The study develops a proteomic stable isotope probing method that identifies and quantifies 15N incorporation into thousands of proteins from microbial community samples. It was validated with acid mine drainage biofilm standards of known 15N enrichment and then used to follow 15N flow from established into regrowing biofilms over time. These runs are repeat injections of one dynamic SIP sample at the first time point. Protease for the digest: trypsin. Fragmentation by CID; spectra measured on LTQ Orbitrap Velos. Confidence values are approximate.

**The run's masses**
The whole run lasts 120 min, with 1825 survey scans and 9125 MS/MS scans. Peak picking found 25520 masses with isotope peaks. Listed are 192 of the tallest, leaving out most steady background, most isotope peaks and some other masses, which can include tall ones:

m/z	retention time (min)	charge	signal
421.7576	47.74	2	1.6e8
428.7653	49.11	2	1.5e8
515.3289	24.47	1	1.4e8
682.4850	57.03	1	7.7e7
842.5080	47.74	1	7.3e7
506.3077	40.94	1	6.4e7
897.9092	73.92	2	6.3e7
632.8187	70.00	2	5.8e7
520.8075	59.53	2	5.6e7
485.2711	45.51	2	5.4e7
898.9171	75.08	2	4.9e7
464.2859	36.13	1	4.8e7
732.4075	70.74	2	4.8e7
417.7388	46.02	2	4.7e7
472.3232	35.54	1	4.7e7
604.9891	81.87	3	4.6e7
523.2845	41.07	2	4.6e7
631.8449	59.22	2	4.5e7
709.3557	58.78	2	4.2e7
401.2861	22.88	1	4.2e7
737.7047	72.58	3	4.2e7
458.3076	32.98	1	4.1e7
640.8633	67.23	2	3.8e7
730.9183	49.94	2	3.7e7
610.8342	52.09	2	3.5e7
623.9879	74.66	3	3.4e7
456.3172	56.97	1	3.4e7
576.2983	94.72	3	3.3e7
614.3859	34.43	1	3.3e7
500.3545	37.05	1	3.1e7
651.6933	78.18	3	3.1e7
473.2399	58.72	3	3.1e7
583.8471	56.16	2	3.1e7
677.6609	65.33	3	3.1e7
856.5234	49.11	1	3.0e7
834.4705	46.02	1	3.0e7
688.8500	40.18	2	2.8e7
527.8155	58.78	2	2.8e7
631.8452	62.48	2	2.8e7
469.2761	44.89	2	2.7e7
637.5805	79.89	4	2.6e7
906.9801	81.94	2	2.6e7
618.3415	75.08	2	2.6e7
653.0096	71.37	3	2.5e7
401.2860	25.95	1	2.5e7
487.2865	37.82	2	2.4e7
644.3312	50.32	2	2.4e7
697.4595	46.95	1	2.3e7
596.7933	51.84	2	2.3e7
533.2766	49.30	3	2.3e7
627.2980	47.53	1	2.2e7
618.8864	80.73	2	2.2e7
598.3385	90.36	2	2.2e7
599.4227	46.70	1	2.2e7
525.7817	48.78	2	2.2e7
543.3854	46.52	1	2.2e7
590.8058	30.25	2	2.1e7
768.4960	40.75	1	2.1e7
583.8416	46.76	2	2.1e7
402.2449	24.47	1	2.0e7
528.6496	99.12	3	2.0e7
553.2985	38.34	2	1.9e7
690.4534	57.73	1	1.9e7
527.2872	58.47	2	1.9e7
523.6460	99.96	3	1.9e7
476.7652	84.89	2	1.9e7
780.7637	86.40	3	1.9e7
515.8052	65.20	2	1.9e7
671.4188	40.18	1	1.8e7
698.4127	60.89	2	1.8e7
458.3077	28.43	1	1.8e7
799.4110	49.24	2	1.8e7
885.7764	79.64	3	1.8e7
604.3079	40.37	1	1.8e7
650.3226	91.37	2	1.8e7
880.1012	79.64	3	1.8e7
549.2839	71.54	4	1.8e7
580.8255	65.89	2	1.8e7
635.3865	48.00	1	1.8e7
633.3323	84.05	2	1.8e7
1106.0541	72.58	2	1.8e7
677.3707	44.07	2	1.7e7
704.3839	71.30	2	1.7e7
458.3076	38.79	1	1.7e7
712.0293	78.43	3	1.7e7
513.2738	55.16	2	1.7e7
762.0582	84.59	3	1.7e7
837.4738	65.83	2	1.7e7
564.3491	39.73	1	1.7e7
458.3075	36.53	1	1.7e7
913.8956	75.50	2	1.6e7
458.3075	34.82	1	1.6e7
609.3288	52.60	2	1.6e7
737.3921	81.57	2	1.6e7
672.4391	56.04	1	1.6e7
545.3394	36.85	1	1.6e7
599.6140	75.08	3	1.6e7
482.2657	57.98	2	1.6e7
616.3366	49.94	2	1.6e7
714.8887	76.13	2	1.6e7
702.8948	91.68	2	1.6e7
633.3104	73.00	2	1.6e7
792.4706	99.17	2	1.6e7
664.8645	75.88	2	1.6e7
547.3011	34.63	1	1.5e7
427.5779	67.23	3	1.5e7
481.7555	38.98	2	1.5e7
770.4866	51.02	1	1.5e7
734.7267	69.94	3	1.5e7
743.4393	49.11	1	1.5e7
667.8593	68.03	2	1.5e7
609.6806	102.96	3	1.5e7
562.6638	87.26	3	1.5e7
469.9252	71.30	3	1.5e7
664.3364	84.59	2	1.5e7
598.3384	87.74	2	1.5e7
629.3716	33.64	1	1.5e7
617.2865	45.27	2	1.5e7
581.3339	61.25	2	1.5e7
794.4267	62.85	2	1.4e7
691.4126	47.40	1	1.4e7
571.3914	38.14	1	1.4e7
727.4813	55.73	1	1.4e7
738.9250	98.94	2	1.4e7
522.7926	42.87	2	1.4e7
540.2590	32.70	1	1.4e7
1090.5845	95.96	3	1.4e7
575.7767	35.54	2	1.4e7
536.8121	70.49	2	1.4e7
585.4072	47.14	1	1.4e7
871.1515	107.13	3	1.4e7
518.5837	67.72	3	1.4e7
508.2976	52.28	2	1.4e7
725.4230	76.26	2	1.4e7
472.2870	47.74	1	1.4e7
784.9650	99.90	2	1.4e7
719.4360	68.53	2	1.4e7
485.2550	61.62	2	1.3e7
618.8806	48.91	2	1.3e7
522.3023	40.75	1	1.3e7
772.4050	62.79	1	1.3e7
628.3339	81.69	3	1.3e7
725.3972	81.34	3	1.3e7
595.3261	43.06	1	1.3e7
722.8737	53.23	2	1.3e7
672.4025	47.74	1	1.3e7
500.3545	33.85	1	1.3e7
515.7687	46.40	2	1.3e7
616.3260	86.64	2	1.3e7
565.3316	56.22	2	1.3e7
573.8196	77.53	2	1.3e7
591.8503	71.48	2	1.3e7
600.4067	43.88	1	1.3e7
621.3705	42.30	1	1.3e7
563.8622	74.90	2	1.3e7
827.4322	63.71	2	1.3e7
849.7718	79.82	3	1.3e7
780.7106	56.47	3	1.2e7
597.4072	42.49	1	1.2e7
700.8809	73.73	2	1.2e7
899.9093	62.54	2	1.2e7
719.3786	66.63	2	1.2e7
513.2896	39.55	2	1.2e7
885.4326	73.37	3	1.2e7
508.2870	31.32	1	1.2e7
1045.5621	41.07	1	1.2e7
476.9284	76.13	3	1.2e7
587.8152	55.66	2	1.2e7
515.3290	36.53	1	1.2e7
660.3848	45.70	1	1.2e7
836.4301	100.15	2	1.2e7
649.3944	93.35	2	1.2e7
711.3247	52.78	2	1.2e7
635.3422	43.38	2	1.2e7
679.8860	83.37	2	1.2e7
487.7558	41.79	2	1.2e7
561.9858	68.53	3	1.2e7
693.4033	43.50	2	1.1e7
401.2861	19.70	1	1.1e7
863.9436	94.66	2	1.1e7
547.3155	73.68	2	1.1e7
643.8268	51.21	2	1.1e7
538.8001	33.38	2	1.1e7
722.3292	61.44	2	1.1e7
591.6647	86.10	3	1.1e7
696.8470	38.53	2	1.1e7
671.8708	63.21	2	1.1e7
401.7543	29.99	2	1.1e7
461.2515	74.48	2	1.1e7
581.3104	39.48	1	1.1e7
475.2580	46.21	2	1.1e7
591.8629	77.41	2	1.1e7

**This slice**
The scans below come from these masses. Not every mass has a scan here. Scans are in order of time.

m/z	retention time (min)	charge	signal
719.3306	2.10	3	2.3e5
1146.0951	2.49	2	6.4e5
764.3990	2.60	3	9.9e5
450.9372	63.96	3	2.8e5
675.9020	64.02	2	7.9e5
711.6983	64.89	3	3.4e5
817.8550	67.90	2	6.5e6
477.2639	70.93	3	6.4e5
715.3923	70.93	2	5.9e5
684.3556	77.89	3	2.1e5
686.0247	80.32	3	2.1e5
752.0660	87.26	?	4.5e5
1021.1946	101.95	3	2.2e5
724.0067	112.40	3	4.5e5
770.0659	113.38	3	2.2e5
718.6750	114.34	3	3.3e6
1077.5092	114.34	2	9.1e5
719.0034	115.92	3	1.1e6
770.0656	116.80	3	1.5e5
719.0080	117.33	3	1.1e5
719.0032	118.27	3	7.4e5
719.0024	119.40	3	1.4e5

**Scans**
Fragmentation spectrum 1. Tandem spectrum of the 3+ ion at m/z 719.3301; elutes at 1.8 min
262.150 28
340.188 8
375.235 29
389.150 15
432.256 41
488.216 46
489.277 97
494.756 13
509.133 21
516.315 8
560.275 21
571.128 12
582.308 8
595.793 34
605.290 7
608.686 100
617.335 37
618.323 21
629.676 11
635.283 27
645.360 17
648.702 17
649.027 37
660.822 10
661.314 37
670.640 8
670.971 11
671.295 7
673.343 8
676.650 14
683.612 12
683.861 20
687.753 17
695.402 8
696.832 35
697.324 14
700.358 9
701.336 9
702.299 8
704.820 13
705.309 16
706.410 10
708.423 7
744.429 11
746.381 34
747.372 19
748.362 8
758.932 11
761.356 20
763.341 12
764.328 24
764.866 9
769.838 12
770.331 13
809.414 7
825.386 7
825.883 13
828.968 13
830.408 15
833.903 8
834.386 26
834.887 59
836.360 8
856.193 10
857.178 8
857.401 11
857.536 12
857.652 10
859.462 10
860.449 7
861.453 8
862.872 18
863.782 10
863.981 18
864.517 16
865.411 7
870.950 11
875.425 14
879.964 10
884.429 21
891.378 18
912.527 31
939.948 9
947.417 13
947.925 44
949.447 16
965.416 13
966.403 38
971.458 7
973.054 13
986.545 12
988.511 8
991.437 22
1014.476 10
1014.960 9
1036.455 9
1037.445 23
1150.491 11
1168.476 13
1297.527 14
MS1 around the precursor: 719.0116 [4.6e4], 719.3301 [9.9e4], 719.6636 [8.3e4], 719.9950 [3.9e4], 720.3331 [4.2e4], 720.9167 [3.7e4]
Fragment matches: 262.150 -> y2 +SR | 375.235 -> y3 +L | 432.256 -> y4 +G | 489.277 -> y5 +G | 617.335 -> y6 +Q | 746.381 -> y7 +E | 859.462 -> y8 +L | 988.511 -> y9 +Q(deam) | 494.756 -> y9 2+ | 560.275 -> y10 2+ +M | 595.793 -> y11 2+ +A | 661.314 -> y12 2+ +M | 696.832 -> y13 2+ +A | 761.356 -> y14 2+ +Q(deam) | 834.887 -> y15 2+ +F | 884.429 -> y16 2+ +V | 1014.476 -> y18 2+ +ME | 676.650 -> y18 3+ | 389.150 -> b4 | 488.216 -> b5 +V | 635.283 -> b6 +F | 764.328 -> b7 +Q(deam) | 966.403 -> b9 +AM | 1037.445 -> b10 +A | 1168.476 -> b11 +M | 1297.527 -> b12 +Q(deam) | 825.883 -> y15-H2O 2+ | 875.425 -> y16-H2O 2+ | 939.948 -> y17-H2O 2+
Top candidate: GAMEVFQ(deam)AMAMQ(deam)LEQGGLSR (confidence 0.65)

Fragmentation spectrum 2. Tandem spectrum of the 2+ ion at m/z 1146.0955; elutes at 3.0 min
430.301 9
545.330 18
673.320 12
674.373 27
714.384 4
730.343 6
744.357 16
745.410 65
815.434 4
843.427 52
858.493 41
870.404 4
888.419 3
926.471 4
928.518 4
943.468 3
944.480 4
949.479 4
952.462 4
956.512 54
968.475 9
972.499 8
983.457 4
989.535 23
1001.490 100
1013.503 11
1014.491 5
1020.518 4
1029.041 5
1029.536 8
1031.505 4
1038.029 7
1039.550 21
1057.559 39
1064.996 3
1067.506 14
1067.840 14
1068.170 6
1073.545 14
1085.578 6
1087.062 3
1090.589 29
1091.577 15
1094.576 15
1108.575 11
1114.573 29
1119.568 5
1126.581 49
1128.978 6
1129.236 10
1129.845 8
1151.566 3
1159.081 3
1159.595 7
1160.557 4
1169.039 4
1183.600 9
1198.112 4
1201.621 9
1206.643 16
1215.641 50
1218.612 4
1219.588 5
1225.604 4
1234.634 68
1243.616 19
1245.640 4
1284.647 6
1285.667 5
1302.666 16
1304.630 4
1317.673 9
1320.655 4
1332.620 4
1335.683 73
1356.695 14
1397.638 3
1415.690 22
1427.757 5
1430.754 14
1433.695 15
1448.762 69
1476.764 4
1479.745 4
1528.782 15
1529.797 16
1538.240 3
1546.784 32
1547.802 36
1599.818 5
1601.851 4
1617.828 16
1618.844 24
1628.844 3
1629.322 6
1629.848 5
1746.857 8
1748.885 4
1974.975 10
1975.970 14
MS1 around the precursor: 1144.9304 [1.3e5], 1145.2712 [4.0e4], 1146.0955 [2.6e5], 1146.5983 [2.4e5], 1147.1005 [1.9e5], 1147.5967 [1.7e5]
Fragment matches: 430.301 -> y4 | 545.330 -> y5 +D | 674.373 -> y6 +E | 745.410 -> y7 +A | 858.493 -> y8 +I | 989.535 -> y9 +M | 1090.589 -> y10 +T | 1234.634 -> y12 +SG | 1335.683 -> y13 +T | 1448.762 -> y14 +L | 673.320 -> b6 | 744.357 -> b7 +A | 843.427 -> b8 +V | 956.512 -> b9 +L | 1057.559 -> b10 +T | 1201.621 -> b12 +SG | 1302.666 -> b13 +T | 1433.695 -> b14 +M | 1546.784 -> b15 +I | 1617.828 -> b16 +A | 1746.857 -> b17 +E | 1974.975 -> b19 +DL | 972.499 -> y9-NH3 | 1073.545 -> y10-NH3 | 1317.673 -> y13-H2O | 1430.754 -> y14-H2O | 1601.851 -> y16-NH3 | 1039.550 -> b10-H2O | 1126.581 -> b11-H2O | 1183.600 -> b12-H2O | 1284.647 -> b13-H2O | 1415.690 -> b14-H2O | 1528.782 -> b15-H2O | 1599.818 -> b16-H2O | 815.434 -> a8 | 928.518 -> a9 | 1529.797 -> b15-H2O M+1 | 1618.844 -> b16 M+1 | 1975.970 -> b19 M+1
Top candidate: AMLEDIAVLTSGTMIAEDLGLK (confidence 0.98)

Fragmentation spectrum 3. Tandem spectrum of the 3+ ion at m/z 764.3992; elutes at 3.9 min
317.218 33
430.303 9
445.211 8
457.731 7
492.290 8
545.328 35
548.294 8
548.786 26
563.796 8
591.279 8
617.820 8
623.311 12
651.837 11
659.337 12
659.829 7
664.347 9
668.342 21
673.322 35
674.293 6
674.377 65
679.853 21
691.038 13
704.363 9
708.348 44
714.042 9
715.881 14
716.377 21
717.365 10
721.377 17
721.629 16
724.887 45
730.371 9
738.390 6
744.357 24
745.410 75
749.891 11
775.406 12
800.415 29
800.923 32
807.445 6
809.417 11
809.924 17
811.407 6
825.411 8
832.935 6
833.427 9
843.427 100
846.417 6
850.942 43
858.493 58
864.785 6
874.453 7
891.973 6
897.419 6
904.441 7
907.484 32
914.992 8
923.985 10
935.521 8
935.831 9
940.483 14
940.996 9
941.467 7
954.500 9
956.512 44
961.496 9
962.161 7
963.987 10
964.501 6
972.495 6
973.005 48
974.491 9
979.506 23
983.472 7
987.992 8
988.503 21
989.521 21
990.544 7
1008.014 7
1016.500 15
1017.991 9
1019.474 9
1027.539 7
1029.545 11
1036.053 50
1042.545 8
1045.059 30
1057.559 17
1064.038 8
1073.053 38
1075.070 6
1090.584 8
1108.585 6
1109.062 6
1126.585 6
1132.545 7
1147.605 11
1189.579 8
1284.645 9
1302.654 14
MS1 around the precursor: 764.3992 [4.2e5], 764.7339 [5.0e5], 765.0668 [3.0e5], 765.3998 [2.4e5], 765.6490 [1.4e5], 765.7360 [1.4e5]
The same neutral mass as scan 2, in a different charge state. The peaks in common include that scan's b13, y4, y5, y6, y7, y8, y9 and y10.
Fragment matches: 317.218 -> y3 +GLK | 430.303 -> y4 +L | 545.328 -> y5 +D | 674.377 -> y6 +E | 745.410 -> y7 +A | 858.493 -> y8 +I | 989.521 -> y9 +M | 1090.584 -> y10 +T | 1147.605 -> y11 +G | 617.820 -> y12 2+ +S | 668.342 -> y13 2+ +T | 724.887 -> y14 2+ +L | 923.985 -> y18 2+ | 988.503 -> y19 2+ +E | 1045.059 -> y20 2+ +L | 445.211 -> b4 | 673.322 -> b6 +DI | 744.357 -> b7 +A | 843.427 -> b8 +V | 956.512 -> b9 +L | 1057.559 -> b10 +T | 1302.654 -> b13 +SGT | 972.495 -> y9-NH3 | 659.337 -> y13-H2O 2+ | 659.829 -> y13-NH3 2+ | 715.881 -> y14-H2O 2+ | 716.377 -> y14-NH3 2+ | 800.923 -> y16-H2O 2+ | 914.992 -> y18-H2O 2+ | 979.506 -> y19-H2O 2+ | 1036.053 -> y20-H2O 2+ | 825.411 -> b8-H2O | 1126.585 -> b11-H2O | 1284.645 -> b13-H2O
Top candidate: AMLEDIAVLTSGTMIAEDLGLK (confidence 0.99)

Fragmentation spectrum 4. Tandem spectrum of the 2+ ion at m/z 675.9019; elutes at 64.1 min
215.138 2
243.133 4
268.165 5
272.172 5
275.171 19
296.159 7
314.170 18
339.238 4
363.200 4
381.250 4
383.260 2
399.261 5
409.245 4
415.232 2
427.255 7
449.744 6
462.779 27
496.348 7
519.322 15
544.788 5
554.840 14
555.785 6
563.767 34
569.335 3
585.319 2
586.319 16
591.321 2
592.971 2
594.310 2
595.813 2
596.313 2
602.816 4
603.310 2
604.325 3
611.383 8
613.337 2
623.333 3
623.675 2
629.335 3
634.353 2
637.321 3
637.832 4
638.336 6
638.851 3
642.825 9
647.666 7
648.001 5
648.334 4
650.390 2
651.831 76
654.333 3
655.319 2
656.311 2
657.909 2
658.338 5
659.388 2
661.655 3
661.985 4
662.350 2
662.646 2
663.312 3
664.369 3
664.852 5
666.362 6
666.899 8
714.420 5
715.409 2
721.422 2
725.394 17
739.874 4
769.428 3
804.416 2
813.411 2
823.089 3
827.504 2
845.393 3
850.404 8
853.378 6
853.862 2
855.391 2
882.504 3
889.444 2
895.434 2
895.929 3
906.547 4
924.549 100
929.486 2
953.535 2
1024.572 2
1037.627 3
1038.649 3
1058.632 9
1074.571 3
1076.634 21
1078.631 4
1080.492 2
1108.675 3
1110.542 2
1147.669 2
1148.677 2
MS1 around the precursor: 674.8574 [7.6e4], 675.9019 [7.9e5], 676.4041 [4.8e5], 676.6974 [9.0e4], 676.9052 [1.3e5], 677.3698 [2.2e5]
Fragment matches: 275.171 -> y3 +AGK | 586.319 -> y6 +PVD | 714.420 -> y7 +K | 827.504 -> y8 +L | 924.549 -> y9 +P | 462.779 -> y9 2+ | 1037.627 -> y10 +L | 519.322 -> y10 2+ | 1108.675 -> y11 +A | 554.840 -> y11 2+ | 611.383 -> y12 2+ +L | 243.133 -> b2 +EL | 314.170 -> b3 +A | 427.255 -> b4 +L | 1076.634 -> b10 | 1147.669 -> b11 +A | 906.547 -> y9-H2O | 296.159 -> b3-H2O | 409.245 -> b4-H2O | 1058.632 -> b10-H2O | 215.138 -> a2 | 399.261 -> a4 | 666.899 -> precursor-H2O 2+ | 339.238 -> internal PLK | 650.390 -> internal PLKPVD | 1148.677 -> b11 M+1
Top candidate: ELALPLKPVDAGK (confidence 0.99)

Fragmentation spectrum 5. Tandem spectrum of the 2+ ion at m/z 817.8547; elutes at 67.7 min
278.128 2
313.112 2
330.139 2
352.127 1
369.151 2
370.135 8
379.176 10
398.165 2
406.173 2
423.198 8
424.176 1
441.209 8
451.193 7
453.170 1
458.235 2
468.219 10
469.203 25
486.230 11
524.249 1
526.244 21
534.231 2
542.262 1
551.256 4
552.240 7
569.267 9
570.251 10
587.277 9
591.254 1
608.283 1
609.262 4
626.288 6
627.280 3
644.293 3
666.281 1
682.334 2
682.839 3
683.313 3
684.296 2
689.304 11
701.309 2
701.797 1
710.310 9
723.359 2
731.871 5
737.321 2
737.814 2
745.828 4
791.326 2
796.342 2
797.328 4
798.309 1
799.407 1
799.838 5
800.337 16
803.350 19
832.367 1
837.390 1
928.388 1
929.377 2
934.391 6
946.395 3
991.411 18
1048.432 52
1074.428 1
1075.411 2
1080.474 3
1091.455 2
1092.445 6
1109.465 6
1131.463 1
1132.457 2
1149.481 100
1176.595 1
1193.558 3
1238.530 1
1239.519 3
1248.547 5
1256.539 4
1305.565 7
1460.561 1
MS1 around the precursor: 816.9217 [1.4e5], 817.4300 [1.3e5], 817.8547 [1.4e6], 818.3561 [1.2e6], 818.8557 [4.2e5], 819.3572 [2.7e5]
Fragment matches: 278.128 -> y2 +CR | 379.176 -> y3 +T | 526.244 -> y4 +F | 689.304 -> y5 +Y | 803.350 -> y6 +N | 934.391 -> y7 +M | 991.411 -> y8 +G | 1048.432 -> y9 +G | 1149.481 -> y10 +T | 1248.547 -> y11 +V | 1305.565 -> y12 +G | 710.310 -> y13 2+ +N | 745.828 -> y14 2+ +A | 330.139 -> b4 | 486.230 -> b6 +GV | 587.277 -> b7 +T | 644.293 -> b8 +G | 832.367 -> b10 +GM | 946.395 -> b11 +N | 1109.465 -> b12 +Y | 1256.539 -> b13 +F | 1131.463 -> y10-H2O | 1132.457 -> y10-NH3 | 701.797 -> y13-NH3 2+ | 737.321 -> y14-NH3 2+ | 313.112 -> b4-NH3 | 369.151 -> b5-H2O | 370.135 -> b5-NH3 | 468.219 -> b6-H2O | 469.203 -> b6-NH3 | 569.267 -> b7-H2O | 570.251 -> b7-NH3 | 626.288 -> b8-H2O | 683.313 -> b9-H2O | 684.296 -> b9-NH3 | 928.388 -> b11-H2O | 929.377 -> b11-NH3 | 1091.455 -> b12-H2O | 1092.445 -> b12-NH3 | 1238.530 -> b13-H2O | 1239.519 -> b13-NH3 | 458.235 -> a6
Top candidate: SGANGVTGGMNYFTCR (confidence 0.99)

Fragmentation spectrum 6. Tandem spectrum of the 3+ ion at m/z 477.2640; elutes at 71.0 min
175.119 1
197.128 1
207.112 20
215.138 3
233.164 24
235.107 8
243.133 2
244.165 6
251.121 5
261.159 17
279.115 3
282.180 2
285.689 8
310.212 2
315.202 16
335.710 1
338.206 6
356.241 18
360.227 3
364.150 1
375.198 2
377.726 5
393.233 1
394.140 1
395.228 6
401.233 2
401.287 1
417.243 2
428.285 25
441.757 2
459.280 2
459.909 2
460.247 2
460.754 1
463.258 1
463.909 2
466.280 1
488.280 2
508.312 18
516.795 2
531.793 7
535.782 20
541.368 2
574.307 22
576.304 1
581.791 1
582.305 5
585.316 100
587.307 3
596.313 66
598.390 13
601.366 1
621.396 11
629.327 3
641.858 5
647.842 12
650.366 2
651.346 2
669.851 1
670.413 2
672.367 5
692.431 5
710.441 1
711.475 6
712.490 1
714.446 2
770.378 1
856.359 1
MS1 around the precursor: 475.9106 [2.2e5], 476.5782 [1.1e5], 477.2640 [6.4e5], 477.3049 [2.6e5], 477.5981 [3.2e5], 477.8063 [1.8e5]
Fragment matches: 175.119 -> y1 +R | 417.243 -> y3 +IQ(deam) | 629.327 -> y5 +PN(deam) | 535.782 -> y9 2+ | 585.316 -> y10 2+ +V | 641.858 -> y11 2+ +L | 261.159 -> b2 +FL | 360.227 -> b3 +V | 401.233 -> b7 2+ | 233.164 -> a2
Top candidate: FLVDGLRPN(deam)IQ(deam)R (confidence 0.95)

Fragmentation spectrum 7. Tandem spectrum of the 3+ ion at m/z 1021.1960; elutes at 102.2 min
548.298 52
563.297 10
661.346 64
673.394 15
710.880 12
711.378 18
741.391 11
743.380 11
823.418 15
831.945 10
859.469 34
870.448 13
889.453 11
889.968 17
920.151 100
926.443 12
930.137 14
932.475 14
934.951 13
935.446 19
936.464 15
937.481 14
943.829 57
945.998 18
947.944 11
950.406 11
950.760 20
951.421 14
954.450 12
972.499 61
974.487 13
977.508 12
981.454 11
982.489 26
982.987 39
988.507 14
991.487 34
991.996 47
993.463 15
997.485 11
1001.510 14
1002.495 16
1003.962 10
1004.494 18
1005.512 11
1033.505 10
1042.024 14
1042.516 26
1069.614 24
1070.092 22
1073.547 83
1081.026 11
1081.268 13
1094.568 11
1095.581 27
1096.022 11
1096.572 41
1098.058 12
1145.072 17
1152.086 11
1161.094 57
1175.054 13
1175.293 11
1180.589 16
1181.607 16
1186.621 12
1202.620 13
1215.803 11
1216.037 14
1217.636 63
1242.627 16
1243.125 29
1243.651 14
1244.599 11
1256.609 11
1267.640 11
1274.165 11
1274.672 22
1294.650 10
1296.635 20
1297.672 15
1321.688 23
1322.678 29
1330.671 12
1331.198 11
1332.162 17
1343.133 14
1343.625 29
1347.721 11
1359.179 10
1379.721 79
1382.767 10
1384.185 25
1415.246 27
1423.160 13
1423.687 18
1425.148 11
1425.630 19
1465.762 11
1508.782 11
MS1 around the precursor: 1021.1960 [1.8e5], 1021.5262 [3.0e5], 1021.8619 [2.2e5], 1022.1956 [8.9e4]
Fragment matches: 1095.581 -> y11 | 548.298 -> y11 2+ | 1321.688 -> y13 +PE | 661.346 -> y13 2+ | 710.880 -> y14 2+ +V | 831.945 -> y16 2+ +EI | 889.453 -> y17 2+ +D | 945.998 -> y18 2+ +I | 1096.572 -> y21 2+ +MGI | 1161.094 -> y22 2+ +E | 1217.636 -> y23 2+ +L | 1274.165 -> y24 2+ +L | 1331.198 -> y25 2+ +N | 1379.721 -> y26 2+ +P | 920.151 -> y26 3+ | 1415.246 -> y27 2+ +A | 943.829 -> y27 3+ | 1465.762 -> y28 2+ +T | 977.508 -> y28 3+ | 741.391 -> b7 | 870.448 -> b8 +E | 1359.179 -> b26 2+ | 823.418 -> y16-NH3 2+ | 937.481 -> y18-NH3 2+ | 1152.086 -> y22-H2O 2+ | 1322.678 -> y25-NH3 2+ | 1267.640 -> b12-NH3 | 711.378 -> y14 2+ M+1 | 1274.672 -> y24 2+ M+1
Top candidate: MTAPNLLEMGIIDEIVPEPPGGAQKDVAR (confidence 0.99)

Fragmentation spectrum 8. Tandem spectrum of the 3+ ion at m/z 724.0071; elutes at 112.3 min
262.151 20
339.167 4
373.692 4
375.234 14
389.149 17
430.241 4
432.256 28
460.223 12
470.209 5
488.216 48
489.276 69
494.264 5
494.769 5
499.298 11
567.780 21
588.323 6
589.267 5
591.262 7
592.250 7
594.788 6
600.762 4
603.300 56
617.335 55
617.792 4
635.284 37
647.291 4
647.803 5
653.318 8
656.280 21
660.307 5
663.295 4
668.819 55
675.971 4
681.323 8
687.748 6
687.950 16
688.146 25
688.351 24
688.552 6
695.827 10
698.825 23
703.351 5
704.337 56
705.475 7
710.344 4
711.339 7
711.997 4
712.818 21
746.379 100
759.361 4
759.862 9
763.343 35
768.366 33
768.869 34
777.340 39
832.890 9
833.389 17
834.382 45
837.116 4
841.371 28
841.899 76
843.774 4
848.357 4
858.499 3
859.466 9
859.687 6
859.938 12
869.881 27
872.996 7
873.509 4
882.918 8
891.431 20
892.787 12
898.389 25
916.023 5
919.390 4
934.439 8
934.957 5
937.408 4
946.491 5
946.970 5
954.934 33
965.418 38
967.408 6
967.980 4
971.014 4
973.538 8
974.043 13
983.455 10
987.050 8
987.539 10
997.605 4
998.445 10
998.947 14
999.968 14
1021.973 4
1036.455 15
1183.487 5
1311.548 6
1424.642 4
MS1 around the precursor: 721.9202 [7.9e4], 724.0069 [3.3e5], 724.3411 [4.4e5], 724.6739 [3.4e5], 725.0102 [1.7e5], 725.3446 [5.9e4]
Fragment matches: 262.151 -> y2 +SR | 375.234 -> y3 +L | 432.256 -> y4 +G | 489.276 -> y5 +G | 617.335 -> y6 +Q | 746.379 -> y7 +E | 373.692 -> y7 2+ | 859.466 -> y8 +L | 494.264 -> y9 2+ +Q | 567.780 -> y10 2+ +M(ox) | 603.300 -> y11 2+ +A | 668.819 -> y12 2+ +M | 704.337 -> y13 2+ +A | 768.366 -> y14 2+ +Q | 841.899 -> y15 2+ +F | 891.431 -> y16 2+ +V | 681.323 -> y18 3+ +ME | 389.149 -> b4 | 488.216 -> b5 +V | 635.284 -> b6 +F | 763.343 -> b7 +Q | 834.382 -> b8 +A | 965.418 -> b9 +M | 1036.455 -> b10 +A | 1183.487 -> b11 +M(ox) | 1311.548 -> b12 +Q | 1424.642 -> b13 +L | 594.788 -> y11-NH3 2+ | 660.307 -> y12-NH3 2+ | 695.827 -> y13-NH3 2+ | 759.361 -> y14-H2O 2+ | 759.862 -> y14-NH3 2+ | 832.890 -> y15-H2O 2+ | 833.389 -> y15-NH3 2+ | 882.918 -> y16-NH3 2+ | 470.209 -> b5-H2O | 460.223 -> a5 | 494.769 -> y9 2+ M+1 | 768.869 -> y14 2+ M+1
Top candidate: GAMEVFQAMAM(ox)QLEQGGLSR (confidence 0.99)

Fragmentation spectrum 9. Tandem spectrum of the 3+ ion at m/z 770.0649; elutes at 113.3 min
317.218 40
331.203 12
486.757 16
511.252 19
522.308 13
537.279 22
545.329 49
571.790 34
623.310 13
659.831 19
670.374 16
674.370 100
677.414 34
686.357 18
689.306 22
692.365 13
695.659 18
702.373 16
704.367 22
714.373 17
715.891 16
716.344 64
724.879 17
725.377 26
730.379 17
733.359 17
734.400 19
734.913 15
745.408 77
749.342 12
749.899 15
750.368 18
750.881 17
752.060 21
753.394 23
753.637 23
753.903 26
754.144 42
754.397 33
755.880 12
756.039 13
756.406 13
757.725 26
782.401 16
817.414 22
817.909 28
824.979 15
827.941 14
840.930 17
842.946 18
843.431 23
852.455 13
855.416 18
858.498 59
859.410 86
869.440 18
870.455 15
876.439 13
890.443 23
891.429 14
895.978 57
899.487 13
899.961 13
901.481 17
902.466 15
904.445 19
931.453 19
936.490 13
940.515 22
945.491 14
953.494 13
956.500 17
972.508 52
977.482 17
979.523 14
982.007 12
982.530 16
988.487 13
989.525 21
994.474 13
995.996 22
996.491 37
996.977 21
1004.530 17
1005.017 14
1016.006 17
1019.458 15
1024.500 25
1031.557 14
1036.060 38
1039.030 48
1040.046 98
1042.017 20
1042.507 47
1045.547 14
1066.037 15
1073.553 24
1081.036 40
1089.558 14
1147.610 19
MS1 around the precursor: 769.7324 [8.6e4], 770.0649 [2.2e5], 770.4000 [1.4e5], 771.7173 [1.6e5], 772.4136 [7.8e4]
Fragment matches: 317.218 -> y3 +GLK | 545.329 -> y5 +DL | 674.370 -> y6 +E | 745.408 -> y7 +A | 858.498 -> y8 +I | 989.525 -> y9 +M | 1147.610 -> y11 +GT | 724.879 -> y14 2+ +LTS | 689.306 -> b6 | 859.410 -> b8 +AV | 972.508 -> b9 +L | 1073.553 -> b10 +T | 486.757 -> y9-NH3 2+ | 537.279 -> y10-NH3 2+ | 659.831 -> y13-NH3 2+ | 715.891 -> y14-H2O 2+ | 979.523 -> y19-H2O 2+ | 1036.060 -> y20-H2O 2+ | 725.377 -> y14 2+ M+1
Top candidate: AM(ox)LEDIAVLTSGTMIAEDLGLK with an M+1 precursor (confidence 0.99)

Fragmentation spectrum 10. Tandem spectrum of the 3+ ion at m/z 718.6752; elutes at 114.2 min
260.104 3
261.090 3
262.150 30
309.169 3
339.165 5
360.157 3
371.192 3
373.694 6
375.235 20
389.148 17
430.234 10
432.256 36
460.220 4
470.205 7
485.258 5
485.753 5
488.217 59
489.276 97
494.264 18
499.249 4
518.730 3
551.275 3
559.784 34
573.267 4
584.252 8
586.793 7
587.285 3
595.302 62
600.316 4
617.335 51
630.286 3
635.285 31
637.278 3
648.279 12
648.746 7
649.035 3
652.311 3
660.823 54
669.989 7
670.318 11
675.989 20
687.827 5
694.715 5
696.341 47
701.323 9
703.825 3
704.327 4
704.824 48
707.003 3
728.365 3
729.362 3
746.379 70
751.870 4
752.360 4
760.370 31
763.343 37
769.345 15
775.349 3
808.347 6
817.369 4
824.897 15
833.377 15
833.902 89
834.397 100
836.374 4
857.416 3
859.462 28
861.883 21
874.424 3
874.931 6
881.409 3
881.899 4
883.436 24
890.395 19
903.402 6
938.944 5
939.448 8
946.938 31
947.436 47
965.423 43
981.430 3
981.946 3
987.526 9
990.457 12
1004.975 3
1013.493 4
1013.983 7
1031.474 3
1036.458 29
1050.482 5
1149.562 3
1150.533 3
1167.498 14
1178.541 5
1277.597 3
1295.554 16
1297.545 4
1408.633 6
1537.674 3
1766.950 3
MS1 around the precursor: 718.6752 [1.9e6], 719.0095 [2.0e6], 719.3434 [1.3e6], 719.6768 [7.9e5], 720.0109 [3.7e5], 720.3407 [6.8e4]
Compared with scan 8, this peptide measures about 16.00 Da lighter. Shared peaks include that scan's y3, y4, y5, y6, y7, y7 2+, y8 and y9 2+. Shifted by that mass, divided by the ion's charge: scan 8's b11 to 1167.498, b12 to 1295.554, b13 to 1408.633, y10 2+ to 559.784, y11 2+ to 595.302.
Fragment matches: 262.150 -> y2 +SR | 375.235 -> y3 +L | 432.256 -> y4 +G | 489.276 -> y5 +G | 617.335 -> y6 +Q | 309.169 -> y6 2+ | 746.379 -> y7 +E | 373.694 -> y7 2+ | 859.462 -> y8 +L | 430.234 -> y8 2+ | 987.526 -> y9 +Q | 494.264 -> y9 2+ | 559.784 -> y10 2+ +M | 595.302 -> y11 2+ +A | 660.823 -> y12 2+ +M | 696.341 -> y13 2+ +A | 760.370 -> y14 2+ +Q | 833.902 -> y15 2+ +F | 883.436 -> y16 2+ +V | 675.989 -> y18 3+ +ME | 260.104 -> b3 +GAM | 389.148 -> b4 +E | 488.217 -> b5 +V | 635.285 -> b6 +F | 763.343 -> b7 +Q | 965.423 -> b9 +AM | 1036.458 -> b10 +A | 1167.498 -> b11 +M | 1295.554 -> b12 +Q | 1408.633 -> b13 +L | 1537.674 -> b14 +E | 728.365 -> y7-H2O | 485.258 -> y9-H2O 2+ | 485.753 -> y9-NH3 2+ | 551.275 -> y10-NH3 2+ | 586.793 -> y11-NH3 2+ | 652.311 -> y12-NH3 2+ | 687.827 -> y13-NH3 2+ | 824.897 -> y15-H2O 2+ | 874.931 -> y16-NH3 2+ | 939.448 -> y17-NH3 2+ | 1004.975 -> y18-NH3 2+ | 470.205 -> b5-H2O | 460.220 -> a5 | 261.090 -> internal ME | 360.157 -> internal MEV | 371.192 -> internal QLE | 499.249 -> internal QLEQ | 834.397 -> y15 2+ M+1
Top candidate: GAMEVFQAMAMQLEQGGLSR (confidence 0.99)

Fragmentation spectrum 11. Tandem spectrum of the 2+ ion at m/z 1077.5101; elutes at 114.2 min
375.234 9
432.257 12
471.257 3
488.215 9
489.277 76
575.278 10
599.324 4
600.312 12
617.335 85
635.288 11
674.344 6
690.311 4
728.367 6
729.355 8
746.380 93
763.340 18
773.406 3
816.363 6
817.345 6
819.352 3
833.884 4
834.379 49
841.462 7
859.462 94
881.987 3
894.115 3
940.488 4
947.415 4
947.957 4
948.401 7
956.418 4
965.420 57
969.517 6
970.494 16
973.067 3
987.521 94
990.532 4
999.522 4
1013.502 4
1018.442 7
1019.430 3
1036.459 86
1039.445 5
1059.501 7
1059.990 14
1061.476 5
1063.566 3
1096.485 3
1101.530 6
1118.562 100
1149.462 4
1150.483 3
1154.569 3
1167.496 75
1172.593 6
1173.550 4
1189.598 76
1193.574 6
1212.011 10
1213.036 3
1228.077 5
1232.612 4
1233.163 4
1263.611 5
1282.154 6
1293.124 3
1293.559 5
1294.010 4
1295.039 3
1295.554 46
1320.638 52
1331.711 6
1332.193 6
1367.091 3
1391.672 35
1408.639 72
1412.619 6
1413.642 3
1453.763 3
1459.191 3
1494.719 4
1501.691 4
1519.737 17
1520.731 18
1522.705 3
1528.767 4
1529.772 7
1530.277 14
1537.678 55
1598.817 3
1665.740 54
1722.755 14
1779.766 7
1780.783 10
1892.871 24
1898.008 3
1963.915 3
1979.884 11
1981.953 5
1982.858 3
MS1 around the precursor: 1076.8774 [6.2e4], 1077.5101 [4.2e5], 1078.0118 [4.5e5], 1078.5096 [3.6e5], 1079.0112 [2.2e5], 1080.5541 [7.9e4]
Same neutral mass as scan 10, in a different charge state and at about the same time. Recurring here: that scan's b14, y3, y4, y5, y6, y7, y8 and y9.
Fragment matches: 375.234 -> y3 +LSR | 432.257 -> y4 +G | 489.277 -> y5 +G | 617.335 -> y6 +Q | 746.380 -> y7 +E | 859.462 -> y8 +L | 987.521 -> y9 +Q | 1118.562 -> y10 +M | 1189.598 -> y11 +A | 1320.638 -> y12 +M | 1391.672 -> y13 +A | 1519.737 -> y14 +Q | 947.957 -> y17 2+ +EVF | 488.215 -> b5 | 635.288 -> b6 +F | 763.340 -> b7 +Q | 834.379 -> b8 +A | 965.420 -> b9 +M | 1036.459 -> b10 +A | 1167.496 -> b11 +M | 1295.554 -> b12 +Q | 1408.639 -> b13 +L | 1537.678 -> b14 +E | 1665.740 -> b15 +Q | 1722.755 -> b16 +G | 1779.766 -> b17 +G | 1892.871 -> b18 +L | 1979.884 -> b19 +S | 599.324 -> y6-H2O | 600.312 -> y6-NH3 | 728.367 -> y7-H2O | 729.355 -> y7-NH3 | 969.517 -> y9-H2O | 970.494 -> y9-NH3 | 1101.530 -> y10-NH3 | 816.363 -> b8-H2O | 817.345 -> b8-NH3 | 947.415 -> b9-H2O | 948.401 -> b9-NH3 | 1018.442 -> b10-H2O | 1019.430 -> b10-NH3 | 1520.731 -> y14 M+1 | 1780.783 -> b17 M+1
Top candidate: GAMEVFQAMAMQLEQGGLSR (confidence 0.99)

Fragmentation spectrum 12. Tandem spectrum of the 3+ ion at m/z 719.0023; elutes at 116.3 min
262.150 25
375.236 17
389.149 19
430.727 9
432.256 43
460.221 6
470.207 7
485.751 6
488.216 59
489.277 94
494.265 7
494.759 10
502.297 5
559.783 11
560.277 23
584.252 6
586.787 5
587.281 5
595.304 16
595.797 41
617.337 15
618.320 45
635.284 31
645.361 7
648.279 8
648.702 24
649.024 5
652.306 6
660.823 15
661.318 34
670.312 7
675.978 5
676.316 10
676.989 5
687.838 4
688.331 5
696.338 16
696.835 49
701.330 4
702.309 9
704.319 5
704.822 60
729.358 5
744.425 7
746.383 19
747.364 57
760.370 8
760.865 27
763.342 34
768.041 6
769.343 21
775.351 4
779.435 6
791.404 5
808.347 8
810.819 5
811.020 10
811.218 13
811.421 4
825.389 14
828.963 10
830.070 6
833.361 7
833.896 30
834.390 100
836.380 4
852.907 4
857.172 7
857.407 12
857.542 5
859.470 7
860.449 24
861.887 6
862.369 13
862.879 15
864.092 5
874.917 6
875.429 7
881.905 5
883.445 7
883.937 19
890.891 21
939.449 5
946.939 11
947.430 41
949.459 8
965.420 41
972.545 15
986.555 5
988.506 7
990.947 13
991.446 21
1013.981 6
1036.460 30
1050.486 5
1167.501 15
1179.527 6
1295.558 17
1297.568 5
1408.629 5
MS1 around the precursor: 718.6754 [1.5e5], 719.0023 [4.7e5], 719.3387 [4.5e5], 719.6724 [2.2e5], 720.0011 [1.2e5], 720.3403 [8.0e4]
Against scan 11, the neutral mass is about 0.98 Da heavier. Recurring here: that scan's b9, b10, b11, b12, b13, y3, y4 and y5. Shifted by that mass: scan 11's y6 to 618.320, y7 to 747.364, y8 to 860.449, y9 to 988.506.
Fragment matches: 262.150 -> y2 +SR | 375.236 -> y3 +L | 432.256 -> y4 +G | 489.277 -> y5 +G | 618.320 -> y6 +Q(deam) | 747.364 -> y7 +E | 860.449 -> y8 +L | 430.727 -> y8 2+ | 988.506 -> y9 +Q | 494.759 -> y9 2+ | 560.277 -> y10 2+ +M | 595.797 -> y11 2+ +A | 661.318 -> y12 2+ +M | 696.835 -> y13 2+ +A | 760.865 -> y14 2+ +Q | 883.937 -> y16 2+ +VF | 1013.981 -> y18 2+ +ME | 676.316 -> y18 3+ | 389.149 -> b4 | 488.216 -> b5 +V | 635.284 -> b6 +F | 763.342 -> b7 +Q | 834.390 -> b8 +A | 965.420 -> b9 +M | 1036.460 -> b10 +A | 1167.501 -> b11 +M | 1295.558 -> b12 +Q | 1408.629 -> b13 +L | 729.358 -> y7-H2O | 485.751 -> y9-H2O 2+ | 586.787 -> y11-H2O 2+ | 587.281 -> y11-NH3 2+ | 652.306 -> y12-H2O 2+ | 687.838 -> y13-H2O 2+ | 688.331 -> y13-NH3 2+ | 825.389 -> y15-H2O 2+ | 874.917 -> y16-H2O 2+ | 875.429 -> y16-NH3 2+ | 939.449 -> y17-H2O 2+ | 470.207 -> b5-H2O | 460.221 -> a5
Top candidate: GAMEVFQAMAMQLEQ(deam)GGLSR (confidence 0.99)

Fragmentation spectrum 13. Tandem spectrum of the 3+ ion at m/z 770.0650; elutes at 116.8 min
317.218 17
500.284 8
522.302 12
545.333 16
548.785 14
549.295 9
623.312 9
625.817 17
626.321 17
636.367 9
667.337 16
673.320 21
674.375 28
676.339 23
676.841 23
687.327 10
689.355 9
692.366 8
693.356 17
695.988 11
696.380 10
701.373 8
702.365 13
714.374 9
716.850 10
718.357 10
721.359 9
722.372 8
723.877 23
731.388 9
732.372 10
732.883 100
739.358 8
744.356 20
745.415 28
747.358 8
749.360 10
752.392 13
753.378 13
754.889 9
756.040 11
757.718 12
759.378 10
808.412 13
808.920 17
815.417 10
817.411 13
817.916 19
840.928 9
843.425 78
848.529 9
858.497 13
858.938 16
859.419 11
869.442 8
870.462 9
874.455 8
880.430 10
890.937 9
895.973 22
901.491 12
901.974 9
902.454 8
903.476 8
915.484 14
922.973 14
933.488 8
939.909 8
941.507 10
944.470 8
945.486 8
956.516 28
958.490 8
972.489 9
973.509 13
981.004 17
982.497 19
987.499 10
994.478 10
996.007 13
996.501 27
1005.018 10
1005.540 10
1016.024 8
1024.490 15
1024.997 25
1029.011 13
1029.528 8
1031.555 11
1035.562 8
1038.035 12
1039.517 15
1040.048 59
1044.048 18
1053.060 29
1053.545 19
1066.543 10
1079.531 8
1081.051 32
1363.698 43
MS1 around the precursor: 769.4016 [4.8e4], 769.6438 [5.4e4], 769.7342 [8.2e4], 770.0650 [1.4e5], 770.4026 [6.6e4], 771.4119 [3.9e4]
Fragment matches: 317.218 -> y3 +GLK | 545.333 -> y5 +DL | 674.375 -> y6 +E | 745.415 -> y7 +A | 858.497 -> y8 +I | 1005.540 -> y9 +M(ox) | 625.817 -> y12 2+ +SGT | 676.339 -> y13 2+ +T | 732.883 -> y14 2+ +L | 996.501 -> y19 2+ | 1053.060 -> y20 2+ +L | 673.320 -> b6 | 744.356 -> b7 +A | 843.425 -> b8 +V | 956.516 -> b9 +L | 987.499 -> y9-H2O | 667.337 -> y13-H2O 2+ | 723.877 -> y14-H2O 2+ | 808.920 -> y16-H2O 2+ | 922.973 -> y18-H2O 2+ | 1044.048 -> y20-H2O 2+ | 626.321 -> y12 2+ M+1 | 676.841 -> y13 2+ M+1
Top candidate: AMLEDIAVLTSGTM(ox)IAEDLGLK with an M+1 precursor (confidence 0.99)

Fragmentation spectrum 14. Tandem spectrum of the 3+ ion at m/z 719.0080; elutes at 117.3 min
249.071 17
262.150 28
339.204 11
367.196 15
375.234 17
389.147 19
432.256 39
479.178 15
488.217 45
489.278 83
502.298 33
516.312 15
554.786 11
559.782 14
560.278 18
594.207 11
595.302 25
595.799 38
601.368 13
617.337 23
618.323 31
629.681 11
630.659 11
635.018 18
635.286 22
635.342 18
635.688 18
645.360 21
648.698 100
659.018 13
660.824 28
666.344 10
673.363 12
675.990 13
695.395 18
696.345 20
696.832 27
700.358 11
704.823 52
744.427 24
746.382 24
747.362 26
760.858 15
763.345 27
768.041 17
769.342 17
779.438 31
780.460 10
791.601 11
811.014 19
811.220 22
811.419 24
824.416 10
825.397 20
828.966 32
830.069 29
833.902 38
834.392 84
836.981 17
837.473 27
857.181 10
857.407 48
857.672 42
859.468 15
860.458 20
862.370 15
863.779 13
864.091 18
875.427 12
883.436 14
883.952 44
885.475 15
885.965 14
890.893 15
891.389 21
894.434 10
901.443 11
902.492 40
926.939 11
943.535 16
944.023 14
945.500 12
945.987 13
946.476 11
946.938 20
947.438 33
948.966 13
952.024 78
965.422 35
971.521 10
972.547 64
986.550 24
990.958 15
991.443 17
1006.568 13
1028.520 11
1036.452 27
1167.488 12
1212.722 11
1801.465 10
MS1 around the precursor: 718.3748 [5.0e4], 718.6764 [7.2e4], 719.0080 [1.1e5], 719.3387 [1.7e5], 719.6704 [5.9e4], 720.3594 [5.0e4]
Fragment matches: 262.150 -> y2 +SR | 375.234 -> y3 +L | 432.256 -> y4 +G | 489.278 -> y5 +G | 617.337 -> y6 +Q | 746.382 -> y7 +E | 859.468 -> y8 +L | 559.782 -> y10 2+ +MQ | 595.302 -> y11 2+ +A | 660.824 -> y12 2+ +M | 696.345 -> y13 2+ +A | 833.902 -> y15 2+ +FQ | 883.436 -> y16 2+ +V | 675.990 -> y18 3+ +ME | 389.147 -> b4 | 488.217 -> b5 +V | 635.286 -> b6 +F | 763.345 -> b7 +Q | 834.392 -> b8 +A | 965.422 -> b9 +M | 1036.452 -> b10 +A | 1167.488 -> b11 +M | 825.397 -> y15-NH3 2+ | 595.799 -> y11 2+ M+1
Top candidate: GAMEVFQAMAMQLEQGGLSR with an M+1 precursor (confidence 0.99)

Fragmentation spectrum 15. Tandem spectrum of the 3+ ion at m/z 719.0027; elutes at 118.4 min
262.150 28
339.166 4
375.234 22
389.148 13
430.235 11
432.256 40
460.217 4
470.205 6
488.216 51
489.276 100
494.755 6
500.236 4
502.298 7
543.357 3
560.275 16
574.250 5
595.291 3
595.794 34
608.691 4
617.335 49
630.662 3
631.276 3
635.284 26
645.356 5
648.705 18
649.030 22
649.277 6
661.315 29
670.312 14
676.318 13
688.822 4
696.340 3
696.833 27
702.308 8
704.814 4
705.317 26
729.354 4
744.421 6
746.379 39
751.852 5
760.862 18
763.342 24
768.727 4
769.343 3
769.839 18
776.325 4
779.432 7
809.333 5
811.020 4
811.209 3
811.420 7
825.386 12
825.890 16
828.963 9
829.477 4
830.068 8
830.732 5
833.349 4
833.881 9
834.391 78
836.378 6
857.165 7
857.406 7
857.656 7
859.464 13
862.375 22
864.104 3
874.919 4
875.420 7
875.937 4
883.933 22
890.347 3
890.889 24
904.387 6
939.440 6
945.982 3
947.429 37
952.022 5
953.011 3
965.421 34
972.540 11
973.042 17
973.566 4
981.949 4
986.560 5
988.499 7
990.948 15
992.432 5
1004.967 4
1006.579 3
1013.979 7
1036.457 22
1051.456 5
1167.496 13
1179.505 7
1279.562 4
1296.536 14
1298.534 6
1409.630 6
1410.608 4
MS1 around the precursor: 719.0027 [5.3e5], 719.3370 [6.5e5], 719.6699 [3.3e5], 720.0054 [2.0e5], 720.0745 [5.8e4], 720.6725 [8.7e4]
Same precursor as scan 12, but 2 min later. A modification may sit on another residue here, which would move the fragments between the two sites. The peaks in common include scan 12's y10 2+, y11 2+, y12 2+, y13 2+, y14 2+, y16 2+, y18 2+ and y18 3+.
Fragment matches: 262.150 -> y2 +SR | 375.234 -> y3 +L | 432.256 -> y4 +G | 489.276 -> y5 +G | 617.335 -> y6 +Q | 746.379 -> y7 +E | 859.464 -> y8 +L | 430.235 -> y8 2+ | 988.499 -> y9 +Q(deam) | 494.755 -> y9 2+ | 560.275 -> y10 2+ +M | 595.794 -> y11 2+ +A | 661.315 -> y12 2+ +M | 696.833 -> y13 2+ +A | 760.862 -> y14 2+ +Q | 883.933 -> y16 2+ +VF | 1013.979 -> y18 2+ +ME | 676.318 -> y18 3+ | 389.148 -> b4 | 488.216 -> b5 +V | 635.284 -> b6 +F | 763.342 -> b7 +Q | 965.421 -> b9 +AM | 1036.457 -> b10 +A | 1167.496 -> b11 +M | 1296.536 -> b12 +Q(deam) | 1409.630 -> b13 +L | 729.354 -> y7-NH3 | 751.852 -> y14-H2O 2+ | 825.386 -> y15-H2O 2+ | 825.890 -> y15-NH3 2+ | 874.919 -> y16-H2O 2+ | 875.420 -> y16-NH3 2+ | 939.440 -> y17-H2O 2+ | 1004.967 -> y18-H2O 2+ | 470.205 -> b5-H2O | 500.236 -> internal Q(deam)LEQ
Top candidate: GAMEVFQAMAMQ(deam)LEQGGLSR (confidence 0.99)

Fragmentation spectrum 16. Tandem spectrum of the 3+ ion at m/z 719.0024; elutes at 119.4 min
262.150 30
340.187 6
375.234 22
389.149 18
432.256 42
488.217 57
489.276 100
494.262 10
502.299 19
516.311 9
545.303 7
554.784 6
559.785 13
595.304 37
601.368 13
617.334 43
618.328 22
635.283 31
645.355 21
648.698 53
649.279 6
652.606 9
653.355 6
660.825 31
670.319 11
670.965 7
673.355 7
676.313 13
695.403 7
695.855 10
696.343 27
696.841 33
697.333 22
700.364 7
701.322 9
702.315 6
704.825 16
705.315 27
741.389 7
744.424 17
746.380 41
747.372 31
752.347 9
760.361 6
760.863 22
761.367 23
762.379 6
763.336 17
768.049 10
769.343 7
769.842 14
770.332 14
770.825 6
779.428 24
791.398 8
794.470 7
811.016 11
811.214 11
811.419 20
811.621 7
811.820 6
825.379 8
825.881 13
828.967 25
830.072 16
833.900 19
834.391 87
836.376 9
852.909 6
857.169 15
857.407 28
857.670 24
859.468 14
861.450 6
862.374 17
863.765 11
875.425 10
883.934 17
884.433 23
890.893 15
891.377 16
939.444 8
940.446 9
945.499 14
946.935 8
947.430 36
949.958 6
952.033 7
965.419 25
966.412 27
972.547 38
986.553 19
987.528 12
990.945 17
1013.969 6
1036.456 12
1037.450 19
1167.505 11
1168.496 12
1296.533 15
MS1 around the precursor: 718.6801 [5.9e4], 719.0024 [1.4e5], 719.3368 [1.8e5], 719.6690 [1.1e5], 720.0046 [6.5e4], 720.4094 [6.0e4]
Fragment matches: 262.150 -> y2 +SR | 375.234 -> y3 +L | 432.256 -> y4 +G | 489.276 -> y5 +G | 617.334 -> y6 +Q | 746.380 -> y7 +E | 859.468 -> y8 +L | 987.528 -> y9 +Q | 494.262 -> y9 2+ | 559.785 -> y10 2+ +M | 595.304 -> y11 2+ +A | 660.825 -> y12 2+ +M | 696.343 -> y13 2+ +A | 760.863 -> y14 2+ +Q(deam) | 834.391 -> y15 2+ +F | 883.934 -> y16 2+ +V | 1013.969 -> y18 2+ +ME | 389.149 -> b4 | 488.217 -> b5 +V | 635.283 -> b6 +F | 966.412 -> b9 +Q(deam)AM | 1037.450 -> b10 +A | 1168.496 -> b11 +M | 1296.533 -> b12 +Q | 752.347 -> y14-NH3 2+ | 825.379 -> y15-H2O 2+ | 825.881 -> y15-NH3 2+ | 875.425 -> y16-NH3 2+ | 939.444 -> y17-H2O 2+ | 696.841 -> y13 2+ M+1 | 761.367 -> y14 2+ M+1 | 884.433 -> y16 2+ M+1
Top candidate: GAMEVFQ(deam)AMAMQLEQGGLSR (confidence 0.45); GAMEVFQAMAMQLEQGGLSR with an M+1 precursor (confidence 0.25); GAMEVFQAMAMQ(deam)LEQGGLSR (confidence 0.05)

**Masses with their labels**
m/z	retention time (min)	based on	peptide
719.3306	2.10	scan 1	GAMEVFQ(deam)AMAMQ(deam)LEQGGLSR (uncertain)
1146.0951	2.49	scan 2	AMLEDIAVLTSGTMIAEDLGLK
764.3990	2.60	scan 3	AMLEDIAVLTSGTMIAEDLGLK
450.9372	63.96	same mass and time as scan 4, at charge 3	ELALPLKPVDAGK
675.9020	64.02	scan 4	ELALPLKPVDAGK
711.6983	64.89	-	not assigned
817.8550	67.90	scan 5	SGANGVTGGMNYFTCR
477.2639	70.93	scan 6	FLVDGLRPN(deam)IQ(deam)R
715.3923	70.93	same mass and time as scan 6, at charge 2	FLVDGLRPN(deam)IQ(deam)R
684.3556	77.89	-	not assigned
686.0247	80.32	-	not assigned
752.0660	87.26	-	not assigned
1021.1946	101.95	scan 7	MTAPNLLEMGIIDEIVPEPPGGAQKDVAR
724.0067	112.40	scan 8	GAMEVFQAMAM(ox)QLEQGGLSR
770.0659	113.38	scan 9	AM(ox)LEDIAVLTSGTMIAEDLGLK with an M+1 precursor
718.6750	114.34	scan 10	GAMEVFQAMAMQLEQGGLSR
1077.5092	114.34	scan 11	GAMEVFQAMAMQLEQGGLSR
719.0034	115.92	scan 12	GAMEVFQAMAMQLEQ(deam)GGLSR
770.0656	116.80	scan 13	AMLEDIAVLTSGTM(ox)IAEDLGLK with an M+1 precursor
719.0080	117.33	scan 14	GAMEVFQAMAMQLEQGGLSR with an M+1 precursor
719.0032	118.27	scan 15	GAMEVFQAMAMQ(deam)LEQGGLSR
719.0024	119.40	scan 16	GAMEVFQ(deam)AMAMQLEQGGLSR (only a guess)